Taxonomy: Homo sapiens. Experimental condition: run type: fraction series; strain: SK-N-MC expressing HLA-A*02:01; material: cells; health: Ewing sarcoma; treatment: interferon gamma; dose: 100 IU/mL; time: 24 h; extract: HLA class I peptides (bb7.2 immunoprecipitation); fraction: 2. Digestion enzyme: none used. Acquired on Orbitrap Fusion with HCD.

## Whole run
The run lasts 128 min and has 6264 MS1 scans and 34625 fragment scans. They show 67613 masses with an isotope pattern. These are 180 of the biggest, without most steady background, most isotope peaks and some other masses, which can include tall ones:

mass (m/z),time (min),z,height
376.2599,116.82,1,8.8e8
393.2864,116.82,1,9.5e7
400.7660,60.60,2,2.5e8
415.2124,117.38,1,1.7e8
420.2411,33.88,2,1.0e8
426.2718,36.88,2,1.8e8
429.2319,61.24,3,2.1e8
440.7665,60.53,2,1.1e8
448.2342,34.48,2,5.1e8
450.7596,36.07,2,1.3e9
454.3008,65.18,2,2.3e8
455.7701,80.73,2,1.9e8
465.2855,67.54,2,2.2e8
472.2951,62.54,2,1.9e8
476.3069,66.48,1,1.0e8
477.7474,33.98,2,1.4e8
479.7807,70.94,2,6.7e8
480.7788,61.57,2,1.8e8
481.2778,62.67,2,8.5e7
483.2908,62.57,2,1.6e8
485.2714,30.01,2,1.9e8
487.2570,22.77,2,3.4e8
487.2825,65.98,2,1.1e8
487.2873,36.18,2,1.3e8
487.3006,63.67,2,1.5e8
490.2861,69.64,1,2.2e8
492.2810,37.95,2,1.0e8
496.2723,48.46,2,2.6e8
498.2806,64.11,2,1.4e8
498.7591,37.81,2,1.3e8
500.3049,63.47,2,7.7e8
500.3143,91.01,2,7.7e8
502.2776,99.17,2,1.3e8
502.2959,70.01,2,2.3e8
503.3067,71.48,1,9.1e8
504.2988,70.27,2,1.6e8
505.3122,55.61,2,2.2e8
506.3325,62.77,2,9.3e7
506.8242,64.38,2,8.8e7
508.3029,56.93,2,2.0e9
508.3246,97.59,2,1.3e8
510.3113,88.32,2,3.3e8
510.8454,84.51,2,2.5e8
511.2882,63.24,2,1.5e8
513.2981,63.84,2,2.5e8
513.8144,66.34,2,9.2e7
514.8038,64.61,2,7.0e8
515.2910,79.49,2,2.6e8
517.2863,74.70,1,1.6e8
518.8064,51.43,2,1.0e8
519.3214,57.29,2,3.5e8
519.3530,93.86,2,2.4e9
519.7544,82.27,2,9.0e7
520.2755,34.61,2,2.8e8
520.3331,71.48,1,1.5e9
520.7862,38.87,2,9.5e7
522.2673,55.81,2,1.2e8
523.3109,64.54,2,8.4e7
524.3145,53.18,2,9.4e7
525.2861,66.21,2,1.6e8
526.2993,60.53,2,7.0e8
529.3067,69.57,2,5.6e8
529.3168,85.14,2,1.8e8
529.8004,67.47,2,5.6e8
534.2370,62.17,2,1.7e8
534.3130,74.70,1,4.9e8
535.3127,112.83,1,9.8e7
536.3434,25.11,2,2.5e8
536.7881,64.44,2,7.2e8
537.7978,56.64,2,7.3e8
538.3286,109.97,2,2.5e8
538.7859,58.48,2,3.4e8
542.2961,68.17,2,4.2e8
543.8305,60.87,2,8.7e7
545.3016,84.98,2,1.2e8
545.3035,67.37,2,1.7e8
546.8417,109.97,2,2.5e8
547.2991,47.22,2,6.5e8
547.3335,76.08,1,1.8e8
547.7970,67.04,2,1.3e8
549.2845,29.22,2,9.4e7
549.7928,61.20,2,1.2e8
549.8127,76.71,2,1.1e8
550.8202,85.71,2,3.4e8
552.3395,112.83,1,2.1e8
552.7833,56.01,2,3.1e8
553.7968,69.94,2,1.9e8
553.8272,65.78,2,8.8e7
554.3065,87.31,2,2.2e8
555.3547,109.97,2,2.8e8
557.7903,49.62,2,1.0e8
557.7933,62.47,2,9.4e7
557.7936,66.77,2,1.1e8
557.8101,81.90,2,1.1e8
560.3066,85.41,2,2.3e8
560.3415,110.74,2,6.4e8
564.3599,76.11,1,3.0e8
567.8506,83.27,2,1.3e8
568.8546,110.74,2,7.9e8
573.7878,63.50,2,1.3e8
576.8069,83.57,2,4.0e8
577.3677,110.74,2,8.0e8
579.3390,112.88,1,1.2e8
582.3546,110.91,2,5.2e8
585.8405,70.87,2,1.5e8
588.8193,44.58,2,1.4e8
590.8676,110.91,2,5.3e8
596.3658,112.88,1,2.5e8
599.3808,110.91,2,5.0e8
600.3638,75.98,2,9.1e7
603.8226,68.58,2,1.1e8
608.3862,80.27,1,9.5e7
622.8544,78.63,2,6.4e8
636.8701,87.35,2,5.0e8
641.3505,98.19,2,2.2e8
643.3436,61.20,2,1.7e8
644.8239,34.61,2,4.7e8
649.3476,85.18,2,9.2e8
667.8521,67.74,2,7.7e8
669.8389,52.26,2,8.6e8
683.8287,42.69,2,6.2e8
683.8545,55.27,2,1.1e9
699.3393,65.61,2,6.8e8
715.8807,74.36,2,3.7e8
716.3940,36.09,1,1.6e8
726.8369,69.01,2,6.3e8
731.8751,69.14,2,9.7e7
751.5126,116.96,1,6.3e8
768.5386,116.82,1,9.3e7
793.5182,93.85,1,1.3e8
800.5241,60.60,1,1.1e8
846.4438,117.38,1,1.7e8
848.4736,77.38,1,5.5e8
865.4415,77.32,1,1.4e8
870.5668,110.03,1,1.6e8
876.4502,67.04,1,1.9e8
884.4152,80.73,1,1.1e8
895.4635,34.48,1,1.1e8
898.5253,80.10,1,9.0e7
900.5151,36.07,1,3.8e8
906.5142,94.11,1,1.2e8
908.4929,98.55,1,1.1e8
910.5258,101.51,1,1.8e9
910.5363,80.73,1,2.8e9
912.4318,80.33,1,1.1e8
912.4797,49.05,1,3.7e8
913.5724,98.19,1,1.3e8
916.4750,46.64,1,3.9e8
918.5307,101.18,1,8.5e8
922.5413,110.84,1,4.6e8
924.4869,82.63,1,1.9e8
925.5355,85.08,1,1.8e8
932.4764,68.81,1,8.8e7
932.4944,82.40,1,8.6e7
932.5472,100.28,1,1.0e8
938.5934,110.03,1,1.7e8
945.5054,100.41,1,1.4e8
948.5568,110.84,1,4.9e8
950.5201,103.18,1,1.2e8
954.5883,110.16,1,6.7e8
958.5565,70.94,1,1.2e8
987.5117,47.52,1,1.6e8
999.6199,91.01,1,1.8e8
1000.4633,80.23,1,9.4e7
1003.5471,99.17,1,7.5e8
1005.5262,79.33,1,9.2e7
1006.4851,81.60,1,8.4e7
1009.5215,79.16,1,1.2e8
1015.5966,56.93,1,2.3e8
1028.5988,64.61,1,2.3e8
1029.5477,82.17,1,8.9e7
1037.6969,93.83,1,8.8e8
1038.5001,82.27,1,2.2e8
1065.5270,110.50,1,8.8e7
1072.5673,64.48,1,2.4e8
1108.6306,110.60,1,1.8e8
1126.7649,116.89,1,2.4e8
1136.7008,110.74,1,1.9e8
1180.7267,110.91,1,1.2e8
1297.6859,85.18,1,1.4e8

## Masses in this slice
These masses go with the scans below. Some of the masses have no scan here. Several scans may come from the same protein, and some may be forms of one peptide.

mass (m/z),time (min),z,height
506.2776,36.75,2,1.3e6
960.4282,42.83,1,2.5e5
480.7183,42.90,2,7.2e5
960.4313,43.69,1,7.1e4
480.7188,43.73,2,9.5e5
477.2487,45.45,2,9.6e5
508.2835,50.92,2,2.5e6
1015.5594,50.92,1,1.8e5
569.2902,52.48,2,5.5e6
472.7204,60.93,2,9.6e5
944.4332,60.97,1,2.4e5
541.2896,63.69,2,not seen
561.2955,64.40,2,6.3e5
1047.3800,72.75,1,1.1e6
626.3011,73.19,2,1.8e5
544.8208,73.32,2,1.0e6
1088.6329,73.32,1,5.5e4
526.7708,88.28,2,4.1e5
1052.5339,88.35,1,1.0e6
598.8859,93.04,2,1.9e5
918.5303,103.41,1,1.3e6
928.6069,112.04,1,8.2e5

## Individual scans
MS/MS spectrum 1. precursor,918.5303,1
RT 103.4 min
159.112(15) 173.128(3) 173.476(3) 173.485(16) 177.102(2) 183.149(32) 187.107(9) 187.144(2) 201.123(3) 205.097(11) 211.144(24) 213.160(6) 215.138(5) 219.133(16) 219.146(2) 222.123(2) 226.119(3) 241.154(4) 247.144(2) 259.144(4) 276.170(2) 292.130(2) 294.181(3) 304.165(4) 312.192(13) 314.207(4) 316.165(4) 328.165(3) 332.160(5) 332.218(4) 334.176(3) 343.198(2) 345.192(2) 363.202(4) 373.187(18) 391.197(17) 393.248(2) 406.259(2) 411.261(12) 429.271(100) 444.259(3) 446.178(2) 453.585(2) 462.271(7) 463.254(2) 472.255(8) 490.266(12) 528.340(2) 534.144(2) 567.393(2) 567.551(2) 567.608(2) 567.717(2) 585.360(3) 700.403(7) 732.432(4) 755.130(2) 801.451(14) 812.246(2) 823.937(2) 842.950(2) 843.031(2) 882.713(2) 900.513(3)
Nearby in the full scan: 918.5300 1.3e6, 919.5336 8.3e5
Peak labels:
ion	m/z
y2 +TV	219.133
y3 +L	332.218
y4 +P	429.271
y5 +V	528.340
y6 +G	585.360
y7 +F	732.432
b2 +SV	187.107
b3 +F	334.176
b4 +G	391.197
b5 +V	490.266
b7 +PL	700.403
b8 +T	801.451
y2-H2O	201.123
y3-H2O	314.207
y4-H2O	411.261
b4-H2O	373.187
b5-H2O	472.255
a2	159.112
a4	363.202
a5	462.271
parent-H2O	900.513
internal FG-CO	177.102
internal PL-CO	183.149
internal LT-CO	187.144
internal FG	205.097
internal PL	211.144
internal LT	215.138
internal VF	247.144
internal PLT-H2O	294.181
internal VFG	304.165
internal PLT	312.192
Candidate: SVFGVPLTV [99%]

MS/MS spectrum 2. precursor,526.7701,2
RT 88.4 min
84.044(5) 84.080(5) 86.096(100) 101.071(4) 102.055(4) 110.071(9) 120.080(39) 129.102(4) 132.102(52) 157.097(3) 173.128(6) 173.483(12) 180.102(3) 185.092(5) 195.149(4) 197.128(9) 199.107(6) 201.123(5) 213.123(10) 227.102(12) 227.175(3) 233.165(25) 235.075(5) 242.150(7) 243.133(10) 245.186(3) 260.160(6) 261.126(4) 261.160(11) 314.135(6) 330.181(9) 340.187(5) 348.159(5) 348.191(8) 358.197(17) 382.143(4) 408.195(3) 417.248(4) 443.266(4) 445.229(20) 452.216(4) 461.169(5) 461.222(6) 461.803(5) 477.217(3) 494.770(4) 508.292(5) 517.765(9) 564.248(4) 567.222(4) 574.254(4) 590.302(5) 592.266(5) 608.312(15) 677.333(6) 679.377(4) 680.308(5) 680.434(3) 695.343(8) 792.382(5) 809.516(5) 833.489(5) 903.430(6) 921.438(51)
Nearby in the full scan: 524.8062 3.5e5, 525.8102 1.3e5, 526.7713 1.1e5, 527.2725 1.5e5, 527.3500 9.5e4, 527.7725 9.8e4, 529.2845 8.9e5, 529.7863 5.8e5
Peak labels:
ion	m/z
y1 +I	132.102
y3 +PE	358.197
y4 +S	445.229
y5 +M[Oxidation]	592.266
b2 +FL	261.160
b3 +S	348.191
b5 +IM[Oxidation]	608.312
b6 +S	695.343
b8 +PE	921.438
y2-H2O	243.133
y3-H2O	340.187
y5-H2O	574.254
b3-H2O	330.181
b4-H2O	443.266
b5-H2O	590.302
b6-H2O	677.333
b8-H2O	903.430
a2	233.165
parent-CH4SO(2+)	494.770
parent-H2O(2+)	517.765
internal SP-CO	157.097
internal LS-CO	173.128
internal SP	185.092
internal PE-CO	199.107
internal LS	201.123
internal PE	227.102
internal M[Oxidation]S	235.075
internal IM[Oxidation]	261.126
internal SPE	314.135
internal SIM[Oxidation]	348.159
internal M[Oxidation]SPE	461.169
E-H2O immonium	84.044
L/I immonium	86.096
E immonium	102.055
F immonium	120.080
Candidate: FLSIM[Oxidation]SPEI [99%]

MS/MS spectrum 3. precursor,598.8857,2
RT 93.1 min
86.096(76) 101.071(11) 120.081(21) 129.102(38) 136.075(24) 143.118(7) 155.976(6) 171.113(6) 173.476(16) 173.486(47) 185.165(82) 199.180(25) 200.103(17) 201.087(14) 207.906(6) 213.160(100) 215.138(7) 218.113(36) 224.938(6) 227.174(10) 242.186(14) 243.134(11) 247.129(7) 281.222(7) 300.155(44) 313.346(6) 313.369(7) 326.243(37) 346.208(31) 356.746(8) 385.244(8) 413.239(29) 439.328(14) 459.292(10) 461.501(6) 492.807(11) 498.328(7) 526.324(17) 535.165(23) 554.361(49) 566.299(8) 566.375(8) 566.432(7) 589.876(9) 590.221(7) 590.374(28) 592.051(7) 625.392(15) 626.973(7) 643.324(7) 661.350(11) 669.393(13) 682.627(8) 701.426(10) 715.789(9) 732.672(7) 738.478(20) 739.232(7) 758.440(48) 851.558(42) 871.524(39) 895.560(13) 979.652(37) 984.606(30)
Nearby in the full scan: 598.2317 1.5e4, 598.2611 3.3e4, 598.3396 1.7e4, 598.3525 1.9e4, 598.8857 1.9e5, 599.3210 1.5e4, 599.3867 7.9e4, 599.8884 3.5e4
Peak labels:
ion	m/z
y2 +QA	218.113
y3 +K	346.208
y4 +L	459.292
y7 +GEL	758.440
y8 +I	871.524
y9 +I	984.606
y9(2+)	492.807
b2 +VL	213.160
b3 +I	326.243
b4 +I	439.328
b6 +GE	625.392
b7 +L	738.478
b8 +L	851.558
b9 +K	979.652
b10(2+) +Q	554.361
y2-H2O	200.103
y2-NH3	201.087
a2	185.165
parent-H2O(2+)	589.876
parent-NH3(2+)	590.374
internal IG-CO	143.118
internal IG	171.113
internal LI-CO	199.180
internal EL-CO	215.138
internal LI	227.174
internal LK	242.186
internal EL	243.134
internal IGE	300.155
internal IIGE	413.239
L/I immonium	86.096
Q immonium	101.071
Candidate: VLIIGELLKQA [99%]

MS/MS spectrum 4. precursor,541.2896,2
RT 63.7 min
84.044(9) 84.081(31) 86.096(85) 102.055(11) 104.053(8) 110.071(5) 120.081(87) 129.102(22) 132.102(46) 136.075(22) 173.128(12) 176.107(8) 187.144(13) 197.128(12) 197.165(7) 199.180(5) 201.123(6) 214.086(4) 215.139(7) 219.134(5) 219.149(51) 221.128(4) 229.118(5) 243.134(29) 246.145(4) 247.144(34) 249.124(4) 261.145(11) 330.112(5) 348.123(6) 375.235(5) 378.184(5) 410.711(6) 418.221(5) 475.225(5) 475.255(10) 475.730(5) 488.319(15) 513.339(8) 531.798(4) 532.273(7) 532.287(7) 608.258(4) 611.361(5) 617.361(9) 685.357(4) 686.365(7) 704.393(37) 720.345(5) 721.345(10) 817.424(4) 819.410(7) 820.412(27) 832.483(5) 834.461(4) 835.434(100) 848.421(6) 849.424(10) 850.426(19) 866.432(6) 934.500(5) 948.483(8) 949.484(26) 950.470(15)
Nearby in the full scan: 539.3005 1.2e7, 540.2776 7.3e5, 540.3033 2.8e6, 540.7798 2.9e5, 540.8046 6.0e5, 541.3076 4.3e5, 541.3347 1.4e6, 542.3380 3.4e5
Peak labels:
ion	m/z
y2 +TV	219.134
y3 +R	375.235
y4 +I	488.319
y5 +E	617.361
y6 +S	704.393
y7 +M	835.434
y7(2+)	418.221
y8 +V	934.500
b2 +FV	247.144
b3 +M	378.184
y2-H2O	201.123
y7-H2O	817.424
a2	219.149
parent-H2O(2+)	532.287
internal EI-CO	215.139
internal EI	243.134
internal MSE-H2O	330.112
internal MSE	348.123
E-H2O immonium	84.044
L/I immonium	86.096
E immonium	102.055
M immonium	104.053
F immonium	120.081
Candidate: FVMSEIRTV [99%]

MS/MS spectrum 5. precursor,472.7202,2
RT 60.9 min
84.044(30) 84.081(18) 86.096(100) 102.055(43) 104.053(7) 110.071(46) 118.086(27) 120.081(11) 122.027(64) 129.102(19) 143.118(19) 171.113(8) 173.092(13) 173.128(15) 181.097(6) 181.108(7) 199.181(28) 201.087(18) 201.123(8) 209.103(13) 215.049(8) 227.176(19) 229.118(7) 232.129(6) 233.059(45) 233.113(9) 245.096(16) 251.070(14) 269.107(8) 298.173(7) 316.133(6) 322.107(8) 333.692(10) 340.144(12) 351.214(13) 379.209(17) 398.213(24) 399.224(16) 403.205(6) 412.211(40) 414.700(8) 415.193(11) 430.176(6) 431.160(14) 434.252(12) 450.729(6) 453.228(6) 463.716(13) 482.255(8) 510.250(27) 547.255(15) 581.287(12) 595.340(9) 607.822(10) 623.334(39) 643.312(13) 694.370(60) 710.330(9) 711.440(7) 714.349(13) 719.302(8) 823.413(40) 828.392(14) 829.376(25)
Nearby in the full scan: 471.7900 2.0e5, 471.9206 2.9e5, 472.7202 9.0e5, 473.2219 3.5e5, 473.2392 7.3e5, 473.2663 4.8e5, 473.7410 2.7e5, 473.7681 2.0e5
Peak labels:
ion	m/z
y1 +C	122.027
y2 +E	251.070
y3 +A	322.107
b2 +GL	171.113
b4 +AH	379.209
b5 +M	510.250
b6 +I	623.334
b7 +A	694.370
b8 +E	823.413
b8(2+)	412.211
y2-H2O	233.059
b8-H2O(2+)	403.205
a2	143.118
a4	351.214
a5	482.255
a6	595.340
parent-H2O(2+)	463.716
internal AE-CO	173.092
internal AH-CO	181.108
internal AE	201.087
internal AH	209.103
internal HM	269.107
internal AHM	340.144
internal LAHM	453.228
E-H2O immonium	84.044
L/I immonium	86.096
E immonium	102.055
M immonium	104.053
H immonium	110.071
Candidate: GLAHMIAEC [99%]
Looks chimeric with: LLGDPM[Oxidation]ANV, 2+, precursor 473.24. Ions: y1 118.086, b2 227.176, y2 232.129, b4 399.224, y5 547.255, b6 643.312, b7 714.349, y7 719.302, b8 828.392

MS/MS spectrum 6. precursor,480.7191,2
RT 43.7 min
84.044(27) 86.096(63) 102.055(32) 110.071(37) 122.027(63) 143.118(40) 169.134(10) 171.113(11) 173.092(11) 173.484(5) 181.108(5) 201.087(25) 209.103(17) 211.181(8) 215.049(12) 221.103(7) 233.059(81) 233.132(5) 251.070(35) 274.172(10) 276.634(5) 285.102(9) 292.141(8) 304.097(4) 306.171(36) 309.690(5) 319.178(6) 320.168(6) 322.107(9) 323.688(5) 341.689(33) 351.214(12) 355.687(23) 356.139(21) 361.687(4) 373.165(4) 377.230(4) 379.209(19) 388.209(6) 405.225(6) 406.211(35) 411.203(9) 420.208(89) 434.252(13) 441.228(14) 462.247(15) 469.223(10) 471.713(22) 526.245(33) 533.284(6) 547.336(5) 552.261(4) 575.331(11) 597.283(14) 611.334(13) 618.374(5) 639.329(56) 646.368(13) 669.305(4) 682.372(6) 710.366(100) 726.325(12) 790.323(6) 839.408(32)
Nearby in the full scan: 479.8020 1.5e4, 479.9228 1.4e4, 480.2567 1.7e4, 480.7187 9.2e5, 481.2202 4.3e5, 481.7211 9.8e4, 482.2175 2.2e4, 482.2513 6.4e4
Against scan 5, this peptide measures about 16.00 Da heavier. Recurring here: that scan's b2, b4, y1, y2 and y3. Shifted by that mass, divided by the ion's charge: that scan's b5 to 526.245, b6 to 639.329, b7 to 710.366, b8 to 839.408, b8(2+) to 420.208.
Peak labels:
ion	m/z
y1 +C	122.027
y2 +E	251.070
y3 +A	322.107
y7	790.323
b2 +GL	171.113
b4 +AH	379.209
b5 +M[Oxidation]	526.245
b6 +I	639.329
b6(2+)	320.168
b7 +A	710.366
b7(2+)	355.687
b8 +E	839.408
b8(2+)	420.208
y2-H2O	233.059
y3-H2O	304.097
y7-CH4SO	726.325
b5-CH4SO	462.247
b6-CH4SO	575.331
b7-CH4SO	646.368
b8-H2O(2+)	411.203
a2	143.118
a4	351.214
a6	611.334
a7	682.372
parent-H2O(2+)	471.713
internal AE-CO	173.092
internal AH-CO	181.108
internal AE	201.087
internal AH	209.103
internal HM[Oxidation]	285.102
internal AHM[Oxidation]	356.139
internal LAHM[Oxidation]	469.223
E-H2O immonium	84.044
L/I immonium	86.096
E immonium	102.055
H immonium	110.071
Candidate: GLAHM[Oxidation]IAEC [99%]

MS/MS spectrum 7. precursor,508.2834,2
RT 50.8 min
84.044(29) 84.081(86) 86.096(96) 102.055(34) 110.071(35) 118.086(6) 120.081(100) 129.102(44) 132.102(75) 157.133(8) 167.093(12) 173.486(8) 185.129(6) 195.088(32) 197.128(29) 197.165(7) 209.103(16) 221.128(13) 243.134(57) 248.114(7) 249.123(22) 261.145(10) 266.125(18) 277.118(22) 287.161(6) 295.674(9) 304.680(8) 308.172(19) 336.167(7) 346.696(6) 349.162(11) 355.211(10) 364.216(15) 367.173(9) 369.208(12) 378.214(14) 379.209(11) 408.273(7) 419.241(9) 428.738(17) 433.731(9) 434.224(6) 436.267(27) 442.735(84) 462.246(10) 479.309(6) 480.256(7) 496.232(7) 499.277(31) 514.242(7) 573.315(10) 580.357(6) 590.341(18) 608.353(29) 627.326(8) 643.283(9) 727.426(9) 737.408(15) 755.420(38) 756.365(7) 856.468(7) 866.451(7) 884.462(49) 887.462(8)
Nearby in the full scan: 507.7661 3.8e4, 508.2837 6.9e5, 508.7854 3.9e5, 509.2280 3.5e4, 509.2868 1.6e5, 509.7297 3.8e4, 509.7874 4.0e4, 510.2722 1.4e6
Peak labels:
ion	m/z
y1 +L	132.102
y2 +E	261.145
y8	887.462
b4	436.267
b6 +AT	608.353
b6(2+)	304.680
b7 +F	755.420
b7(2+)	378.214
b8 +E	884.462
b8(2+)	442.735
y2-H2O	243.134
y7-H2O	756.365
b4-NH3	419.241
b6-H2O	590.341
b6-H2O(2+)	295.674
b7-H2O	737.408
b7-H2O(2+)	369.208
b8-H2O	866.451
b8-H2O(2+)	433.731
b8-NH3(2+)	434.224
a4	408.273
a6	580.357
a7	727.426
a8	856.468
parent-H2O(2+)	499.277
internal GH-CO	167.093
internal GH	195.088
internal HA	209.103
internal TF-CO	221.128
internal TF	249.123
internal GHA	266.125
internal FE	277.118
internal LGH	308.172
internal GHAT	367.173
internal LGHA	379.209
E-H2O immonium	84.044
K-NH3 immonium	84.081
L/I immonium	86.096
E immonium	102.055
H immonium	110.071
F immonium	120.081
Candidate: KLGHATFEL [99%]

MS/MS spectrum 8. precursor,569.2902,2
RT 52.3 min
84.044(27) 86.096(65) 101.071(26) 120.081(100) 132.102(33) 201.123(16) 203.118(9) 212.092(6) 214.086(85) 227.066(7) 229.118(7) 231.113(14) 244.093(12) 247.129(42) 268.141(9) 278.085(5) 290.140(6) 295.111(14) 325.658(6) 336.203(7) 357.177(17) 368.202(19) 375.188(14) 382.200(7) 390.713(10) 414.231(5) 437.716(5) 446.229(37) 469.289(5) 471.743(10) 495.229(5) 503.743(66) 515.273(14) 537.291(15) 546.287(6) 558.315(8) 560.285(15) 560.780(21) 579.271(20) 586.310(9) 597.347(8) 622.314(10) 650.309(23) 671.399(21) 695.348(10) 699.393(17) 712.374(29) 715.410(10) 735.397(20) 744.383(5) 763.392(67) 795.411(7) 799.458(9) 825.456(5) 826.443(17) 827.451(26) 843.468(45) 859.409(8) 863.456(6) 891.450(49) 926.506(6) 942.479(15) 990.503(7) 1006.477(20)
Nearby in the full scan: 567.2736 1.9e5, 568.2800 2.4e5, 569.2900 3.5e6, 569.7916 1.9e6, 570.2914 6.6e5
Peak labels:
ion	m/z
y1 +L	132.102
y2 +D	247.129
y3 +Q	375.188
y6 +RAL	715.410
y7 +Q	843.468
y8 +M[Oxidation]	990.503
b2 +FM[Oxidation]	295.111
b4 +QR	579.271
b4(2+)	290.140
b5 +A	650.309
b5(2+)	325.658
b6 +L	763.392
b6(2+)	382.200
b7 +Q	891.450
b7(2+)	446.229
b8 +D	1006.477
b8(2+)	503.743
y2-H2O	229.118
y3-H2O	357.177
y7-H2O	825.456
y7-NH3	826.443
y8-CH4SO	926.506
b2-CH4SO	231.113
b4-CH4SO	515.273
b5-CH4SO	586.310
b6-CH4SO	699.393
b7-CH4SO	827.451
b7-NH3(2+)	437.716
b8-CH4SO	942.479
b8-NH3(2+)	495.229
a5	622.314
a6	735.397
a7	863.456
parent-CH4SO(2+)	537.291
parent-H2O(2+)	560.285
parent-NH3(2+)	560.780
internal QD	244.093
internal QRAL	469.289
Q-NH3 immonium	84.044
L/I immonium	86.096
Q immonium	101.071
F immonium	120.081
Candidate: FM[Oxidation]QRALQDL [99%]

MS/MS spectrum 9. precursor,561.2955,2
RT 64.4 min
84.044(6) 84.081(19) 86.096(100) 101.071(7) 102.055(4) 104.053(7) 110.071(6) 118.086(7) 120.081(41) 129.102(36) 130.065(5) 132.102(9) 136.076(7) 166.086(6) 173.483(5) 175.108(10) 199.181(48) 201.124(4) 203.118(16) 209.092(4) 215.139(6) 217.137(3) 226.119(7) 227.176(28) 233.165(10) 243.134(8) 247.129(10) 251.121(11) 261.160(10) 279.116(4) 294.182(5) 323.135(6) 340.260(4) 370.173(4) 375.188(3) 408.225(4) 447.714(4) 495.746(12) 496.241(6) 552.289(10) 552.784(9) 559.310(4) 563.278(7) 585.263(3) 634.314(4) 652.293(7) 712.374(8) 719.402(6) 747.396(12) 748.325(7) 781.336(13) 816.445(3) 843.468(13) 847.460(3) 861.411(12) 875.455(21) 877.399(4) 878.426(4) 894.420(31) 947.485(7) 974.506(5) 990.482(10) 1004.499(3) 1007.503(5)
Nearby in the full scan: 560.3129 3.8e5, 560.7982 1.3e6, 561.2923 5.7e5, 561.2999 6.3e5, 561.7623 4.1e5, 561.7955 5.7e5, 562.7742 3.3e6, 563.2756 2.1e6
Compared with scan 8, the neutral mass is about 15.99 Da lighter. Recurring here: scan 8's y1, y2, y3 and y7. Moved by the same mass: that scan's b2 to 279.116, b4 to 563.278, b5 to 634.314, b6 to 747.396, b7 to 875.455.
Peak labels:
ion	m/z
y1 +L	132.102
y2 +D	247.129
y3 +Q	375.188
y5 +AL	559.310
y7 +QR	843.468
y8 +M	974.506
b2 +FM	279.116
b4 +QR	563.278
b5 +A	634.314
b6 +L	747.396
b7 +Q	875.455
b8 +D	990.482
b8(2+)	495.746
a2	251.121
a6	719.402
a7	847.460
parent-H2O(2+)	552.289
parent-NH3(2+)	552.784
Q-NH3 immonium	84.044
L/I immonium	86.096
Q immonium	101.071
M immonium	104.053
F immonium	120.081
Candidate: FMQRALQDL [99%]

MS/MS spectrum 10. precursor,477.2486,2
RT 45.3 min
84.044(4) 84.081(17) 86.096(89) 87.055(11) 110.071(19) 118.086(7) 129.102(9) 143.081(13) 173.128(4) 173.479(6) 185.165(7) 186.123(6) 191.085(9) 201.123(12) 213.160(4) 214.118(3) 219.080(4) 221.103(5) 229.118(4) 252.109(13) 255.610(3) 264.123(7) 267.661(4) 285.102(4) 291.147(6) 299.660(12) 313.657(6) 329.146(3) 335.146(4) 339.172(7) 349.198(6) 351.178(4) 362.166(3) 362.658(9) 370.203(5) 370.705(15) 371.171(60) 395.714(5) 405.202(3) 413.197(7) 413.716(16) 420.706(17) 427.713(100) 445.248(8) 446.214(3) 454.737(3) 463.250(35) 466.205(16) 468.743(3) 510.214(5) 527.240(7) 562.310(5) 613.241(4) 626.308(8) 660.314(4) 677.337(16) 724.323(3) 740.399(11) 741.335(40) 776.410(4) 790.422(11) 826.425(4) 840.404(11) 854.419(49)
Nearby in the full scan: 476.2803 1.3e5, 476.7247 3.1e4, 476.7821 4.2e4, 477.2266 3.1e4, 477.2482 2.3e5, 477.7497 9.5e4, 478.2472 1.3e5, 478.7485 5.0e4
Peak labels: no assignments
Candidate: unidentified

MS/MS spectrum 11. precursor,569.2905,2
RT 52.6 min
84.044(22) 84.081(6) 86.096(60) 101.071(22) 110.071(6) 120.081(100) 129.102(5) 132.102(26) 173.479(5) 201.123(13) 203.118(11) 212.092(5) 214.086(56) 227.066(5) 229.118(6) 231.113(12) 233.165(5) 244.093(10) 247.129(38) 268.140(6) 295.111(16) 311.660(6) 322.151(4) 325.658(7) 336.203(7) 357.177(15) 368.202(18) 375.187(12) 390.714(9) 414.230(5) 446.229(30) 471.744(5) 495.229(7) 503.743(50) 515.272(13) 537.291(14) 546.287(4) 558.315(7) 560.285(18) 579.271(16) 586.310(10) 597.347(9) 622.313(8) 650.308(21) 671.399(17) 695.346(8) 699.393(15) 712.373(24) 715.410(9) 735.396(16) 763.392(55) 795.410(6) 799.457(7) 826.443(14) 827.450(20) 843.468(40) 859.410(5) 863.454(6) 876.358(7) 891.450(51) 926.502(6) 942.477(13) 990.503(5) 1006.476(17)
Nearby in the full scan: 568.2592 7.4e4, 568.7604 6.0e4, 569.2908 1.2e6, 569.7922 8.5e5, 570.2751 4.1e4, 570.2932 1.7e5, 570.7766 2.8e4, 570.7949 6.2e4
The same precursor as scan 8 and at about the same time. The peaks in common include that scan's b8, b8(2+), y1, y2, y3, y6, y7 and y8.
Peak labels:
ion	m/z
y1 +L	132.102
y2 +D	247.129
y3 +Q	375.187
y6 +RAL	715.410
y7 +Q	843.468
y8 +M[Oxidation]	990.503
b2 +FM[Oxidation]	295.111
b4 +QR	579.271
b5 +A	650.308
b5(2+)	325.658
b6 +L	763.392
b7 +Q	891.450
b7(2+)	446.229
b8 +D	1006.476
b8(2+)	503.743
y2-H2O	229.118
y3-H2O	357.177
y7-NH3	826.443
y8-CH4SO	926.502
b2-CH4SO	231.113
b4-CH4SO	515.272
b5-CH4SO	586.310
b6-CH4SO	699.393
b7-CH4SO	827.450
b8-CH4SO	942.477
b8-NH3(2+)	495.229
a5	622.313
a6	735.396
a7	863.454
parent-CH4SO(2+)	537.291
parent-H2O(2+)	560.285
internal QD	244.093
Q-NH3 immonium	84.044
L/I immonium	86.096
Q immonium	101.071
F immonium	120.081
Candidate: FM[Oxidation]QRALQDL [99%]

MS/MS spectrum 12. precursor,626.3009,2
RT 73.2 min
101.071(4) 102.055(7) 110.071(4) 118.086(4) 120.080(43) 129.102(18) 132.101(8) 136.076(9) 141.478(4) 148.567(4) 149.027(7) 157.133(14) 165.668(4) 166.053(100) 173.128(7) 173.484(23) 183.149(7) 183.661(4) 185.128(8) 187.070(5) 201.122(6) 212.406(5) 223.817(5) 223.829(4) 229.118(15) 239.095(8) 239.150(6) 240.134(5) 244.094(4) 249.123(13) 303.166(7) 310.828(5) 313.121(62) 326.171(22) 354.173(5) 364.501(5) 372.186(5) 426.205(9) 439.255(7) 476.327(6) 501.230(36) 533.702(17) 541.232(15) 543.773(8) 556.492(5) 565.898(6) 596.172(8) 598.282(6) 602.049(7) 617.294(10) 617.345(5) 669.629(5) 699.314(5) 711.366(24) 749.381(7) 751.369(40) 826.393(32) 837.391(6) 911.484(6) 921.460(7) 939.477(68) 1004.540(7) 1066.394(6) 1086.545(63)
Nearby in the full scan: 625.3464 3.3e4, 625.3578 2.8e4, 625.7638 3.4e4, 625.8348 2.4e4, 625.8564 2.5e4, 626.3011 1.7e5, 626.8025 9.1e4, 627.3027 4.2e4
Peak labels:
ion	m/z
y1 +M[Oxidation]	166.053
y2 +F	313.121
y3 +L	426.205
y4 +D	541.232
y6 +PI	751.369
b3 +KQD	372.186
b4 +E	501.230
b5 +P	598.282
b6 +I	711.366
b7 +D	826.393
b8 +L	939.477
b9 +F	1086.545
b9(2+)	543.773
y2-CH4SO	249.123
b2-H2O	239.150
b2-NH3	240.134
b3-H2O	354.173
b8-H2O	921.460
a8	911.484
parent-H2O(2+)	617.294
internal ID-CO	201.122
internal ID	229.118
internal QD	244.094
internal PID	326.171
internal PIDL	439.255
Q immonium	101.071
E immonium	102.055
F immonium	120.080
Candidate: KQDEPIDLFM[Oxidation] [99%]

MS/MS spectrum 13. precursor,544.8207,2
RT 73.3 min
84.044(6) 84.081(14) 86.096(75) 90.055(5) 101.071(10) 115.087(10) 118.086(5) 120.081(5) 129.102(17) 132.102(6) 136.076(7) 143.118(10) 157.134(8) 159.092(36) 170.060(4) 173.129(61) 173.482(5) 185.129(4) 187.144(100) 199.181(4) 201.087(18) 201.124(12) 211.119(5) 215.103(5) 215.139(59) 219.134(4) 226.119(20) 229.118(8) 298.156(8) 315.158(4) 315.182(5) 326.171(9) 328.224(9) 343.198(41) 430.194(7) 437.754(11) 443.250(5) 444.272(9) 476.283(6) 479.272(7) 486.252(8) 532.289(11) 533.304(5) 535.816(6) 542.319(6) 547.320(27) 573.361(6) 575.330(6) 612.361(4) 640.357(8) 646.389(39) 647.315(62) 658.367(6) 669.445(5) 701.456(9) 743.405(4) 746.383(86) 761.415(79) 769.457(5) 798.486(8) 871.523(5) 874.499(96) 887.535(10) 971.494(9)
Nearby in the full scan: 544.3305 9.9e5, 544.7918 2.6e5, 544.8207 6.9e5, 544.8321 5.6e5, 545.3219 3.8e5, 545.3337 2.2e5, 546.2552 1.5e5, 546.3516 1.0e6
Peak labels:
ion	m/z
y1 +L	132.102
y2 +S	219.134
y4 +RT	476.283
y5 +A	547.320
y6 +V	646.389
y7 +D	761.415
y8 +I	874.499
y8(2+)	437.754
b2 +TL	215.139
b3 +I	328.224
b4 +D	443.250
b5 +V	542.319
b7 +AR	769.457
b9(2+) +TS	479.272
y2-H2O	201.124
y6-NH3(2+)	315.182
y7-H2O	743.405
a2	187.144
parent-H2O(2+)	535.816
internal DV	215.103
internal ID	229.118
L/I immonium	86.096
Candidate: TLIDVARTSL [99%]
Looks chimeric with: RLFDDVPQV, 2+, precursor 544.79. Ions: y1 118.086, y3 343.198, b4 532.289, b5 647.315, b6 746.383, b8 971.494

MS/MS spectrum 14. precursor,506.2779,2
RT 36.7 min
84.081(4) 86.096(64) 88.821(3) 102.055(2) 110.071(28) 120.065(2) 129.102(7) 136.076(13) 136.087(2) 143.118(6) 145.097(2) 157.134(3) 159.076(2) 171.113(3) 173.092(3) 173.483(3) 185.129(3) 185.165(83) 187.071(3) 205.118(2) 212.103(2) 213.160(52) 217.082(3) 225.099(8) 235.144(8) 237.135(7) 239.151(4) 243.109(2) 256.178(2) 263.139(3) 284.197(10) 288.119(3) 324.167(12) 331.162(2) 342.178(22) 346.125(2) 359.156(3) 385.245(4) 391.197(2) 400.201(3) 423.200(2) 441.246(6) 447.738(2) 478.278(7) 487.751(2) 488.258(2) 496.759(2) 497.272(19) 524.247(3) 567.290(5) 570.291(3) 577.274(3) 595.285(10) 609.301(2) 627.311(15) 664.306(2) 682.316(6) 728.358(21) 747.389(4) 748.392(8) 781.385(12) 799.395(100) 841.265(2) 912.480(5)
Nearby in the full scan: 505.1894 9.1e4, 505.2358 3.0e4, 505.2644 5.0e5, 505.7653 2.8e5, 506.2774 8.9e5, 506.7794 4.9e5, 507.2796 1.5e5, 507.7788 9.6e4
Peak labels:
ion	m/z
y2 +SV	205.118
y3 +H	342.178
y4 +V	441.246
y5 +E	570.291
y6 +G	627.311
y7 +T	728.358
y8 +A	799.395
y8(2+)	400.201
y9 +I	912.480
b2 +VI	213.160
b3 +A	284.197
b4 +T	385.245
b9(2+)	447.738
y3-H2O	324.167
y6-H2O	609.301
y8-H2O	781.385
y8-H2O(2+)	391.197
a2	185.165
parent-H2O(2+)	497.272
internal AT-CO	145.097
internal IA-CO	157.134
internal TG	159.076
internal AT	173.092
internal IA	185.129
internal GE	187.071
internal HS	225.099
internal VH	237.135
internal TGE	288.119
internal ATGE	359.156
internal GEVH	423.200
L/I immonium	86.096
E immonium	102.055
H immonium	110.071
Candidate: VIATGEVHSV [99%]

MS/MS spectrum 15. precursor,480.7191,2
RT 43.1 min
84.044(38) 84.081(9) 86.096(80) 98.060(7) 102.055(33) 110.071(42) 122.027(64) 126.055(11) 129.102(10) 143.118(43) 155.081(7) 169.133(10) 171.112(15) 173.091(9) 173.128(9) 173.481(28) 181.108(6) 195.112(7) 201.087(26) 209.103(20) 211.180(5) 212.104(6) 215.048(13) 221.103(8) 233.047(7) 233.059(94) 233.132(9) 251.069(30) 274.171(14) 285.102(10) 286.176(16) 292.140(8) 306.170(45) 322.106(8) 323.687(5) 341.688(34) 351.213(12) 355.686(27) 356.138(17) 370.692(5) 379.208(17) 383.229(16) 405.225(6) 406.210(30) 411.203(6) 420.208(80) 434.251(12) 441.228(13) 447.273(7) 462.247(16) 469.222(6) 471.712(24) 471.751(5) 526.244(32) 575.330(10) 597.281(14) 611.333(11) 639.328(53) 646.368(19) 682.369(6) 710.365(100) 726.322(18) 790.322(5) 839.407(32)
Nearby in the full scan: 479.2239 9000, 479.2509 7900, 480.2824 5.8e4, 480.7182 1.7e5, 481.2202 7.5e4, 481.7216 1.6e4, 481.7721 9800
Same precursor as scan 6. The peaks in common include that scan's b7, b7(2+), b8, b8(2+), y1, y2, y3 and y7.
Peak labels:
ion	m/z
y1 +C	122.027
y2 +E	251.069
y3 +A	322.106
y7	790.322
b2 +GL	171.112
b4 +AH	379.208
b5 +M[Oxidation]	526.244
b6 +I	639.328
b7 +A	710.365
b7(2+)	355.686
b8 +E	839.407
b8(2+)	420.208
y2-H2O	233.059
y7-CH4SO	726.322
b5-CH4SO	462.247
b6-CH4SO	575.330
b7-CH4SO	646.368
b8-H2O(2+)	411.203
a2	143.118
a4	351.213
a6	611.333
a7	682.369
parent-H2O(2+)	471.712
internal AE-CO	173.091
internal AH-CO	181.108
internal AE	201.087
internal AH	209.103
internal HM[Oxidation]	285.102
internal AHM[Oxidation]	356.138
internal LAHM[Oxidation]	469.222
E-H2O immonium	84.044
L/I immonium	86.096
E immonium	102.055
H immonium	110.071
Candidate: GLAHM[Oxidation]IAEC [99%]

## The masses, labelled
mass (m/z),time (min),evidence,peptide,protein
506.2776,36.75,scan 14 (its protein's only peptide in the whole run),VIATGEVHSV,GMDS (rests on one peptide)
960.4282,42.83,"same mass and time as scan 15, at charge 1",GLAHM[Oxidation]IAEC,DLC1
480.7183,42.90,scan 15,GLAHM[Oxidation]IAEC,DLC1
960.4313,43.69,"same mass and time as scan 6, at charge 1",GLAHM[Oxidation]IAEC,DLC1
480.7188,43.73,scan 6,GLAHM[Oxidation]IAEC,DLC1
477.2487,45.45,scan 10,no label,-
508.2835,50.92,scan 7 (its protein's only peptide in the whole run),KLGHATFEL,SMOX (rests on one peptide)
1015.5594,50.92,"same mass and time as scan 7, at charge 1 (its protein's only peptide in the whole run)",KLGHATFEL,SMOX (rests on one peptide)
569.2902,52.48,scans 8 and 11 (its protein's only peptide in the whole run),FM[Oxidation]QRALQDL,NICOL1 (rests on one peptide)
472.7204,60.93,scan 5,GLAHMIAEC,DLC1
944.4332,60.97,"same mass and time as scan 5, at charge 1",GLAHMIAEC,DLC1
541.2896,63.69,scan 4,FVMSEIRTV,ZNF618
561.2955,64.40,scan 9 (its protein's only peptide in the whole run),FMQRALQDL,NICOL1 (rests on one peptide)
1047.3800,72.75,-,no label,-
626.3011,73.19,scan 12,KQDEPIDLFM[Oxidation],CCT6A
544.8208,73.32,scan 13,TLIDVARTSL,CCT6A
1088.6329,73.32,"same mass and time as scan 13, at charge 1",TLIDVARTSL,CCT6A
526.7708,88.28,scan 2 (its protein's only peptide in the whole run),FLSIM[Oxidation]SPEI,CIC (rests on one peptide)
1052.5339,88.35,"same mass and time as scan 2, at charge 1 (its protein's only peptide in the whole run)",FLSIM[Oxidation]SPEI,CIC (rests on one peptide)
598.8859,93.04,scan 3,VLIIGELLKQA,CCT6A (or a close relative)
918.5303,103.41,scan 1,SVFGVPLTV,DLC1
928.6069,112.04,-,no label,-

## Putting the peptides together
- Scans 1, 5, 6 and 15: 2 peptides of Rho GTPase-activating protein 7 (DLC1, Q96QB1). These scans cover residues 1074-1082 and 1272-1280 of its 1528 residues.
- Scans 3, 12 and 13: 3 peptides of T-complex protein 1 subunit zeta (CCT6A, P40227). These scans cover residues 96-106, 147-156 and 181-190 of its 531 residues. 1 of the peptides could also come from a close relative.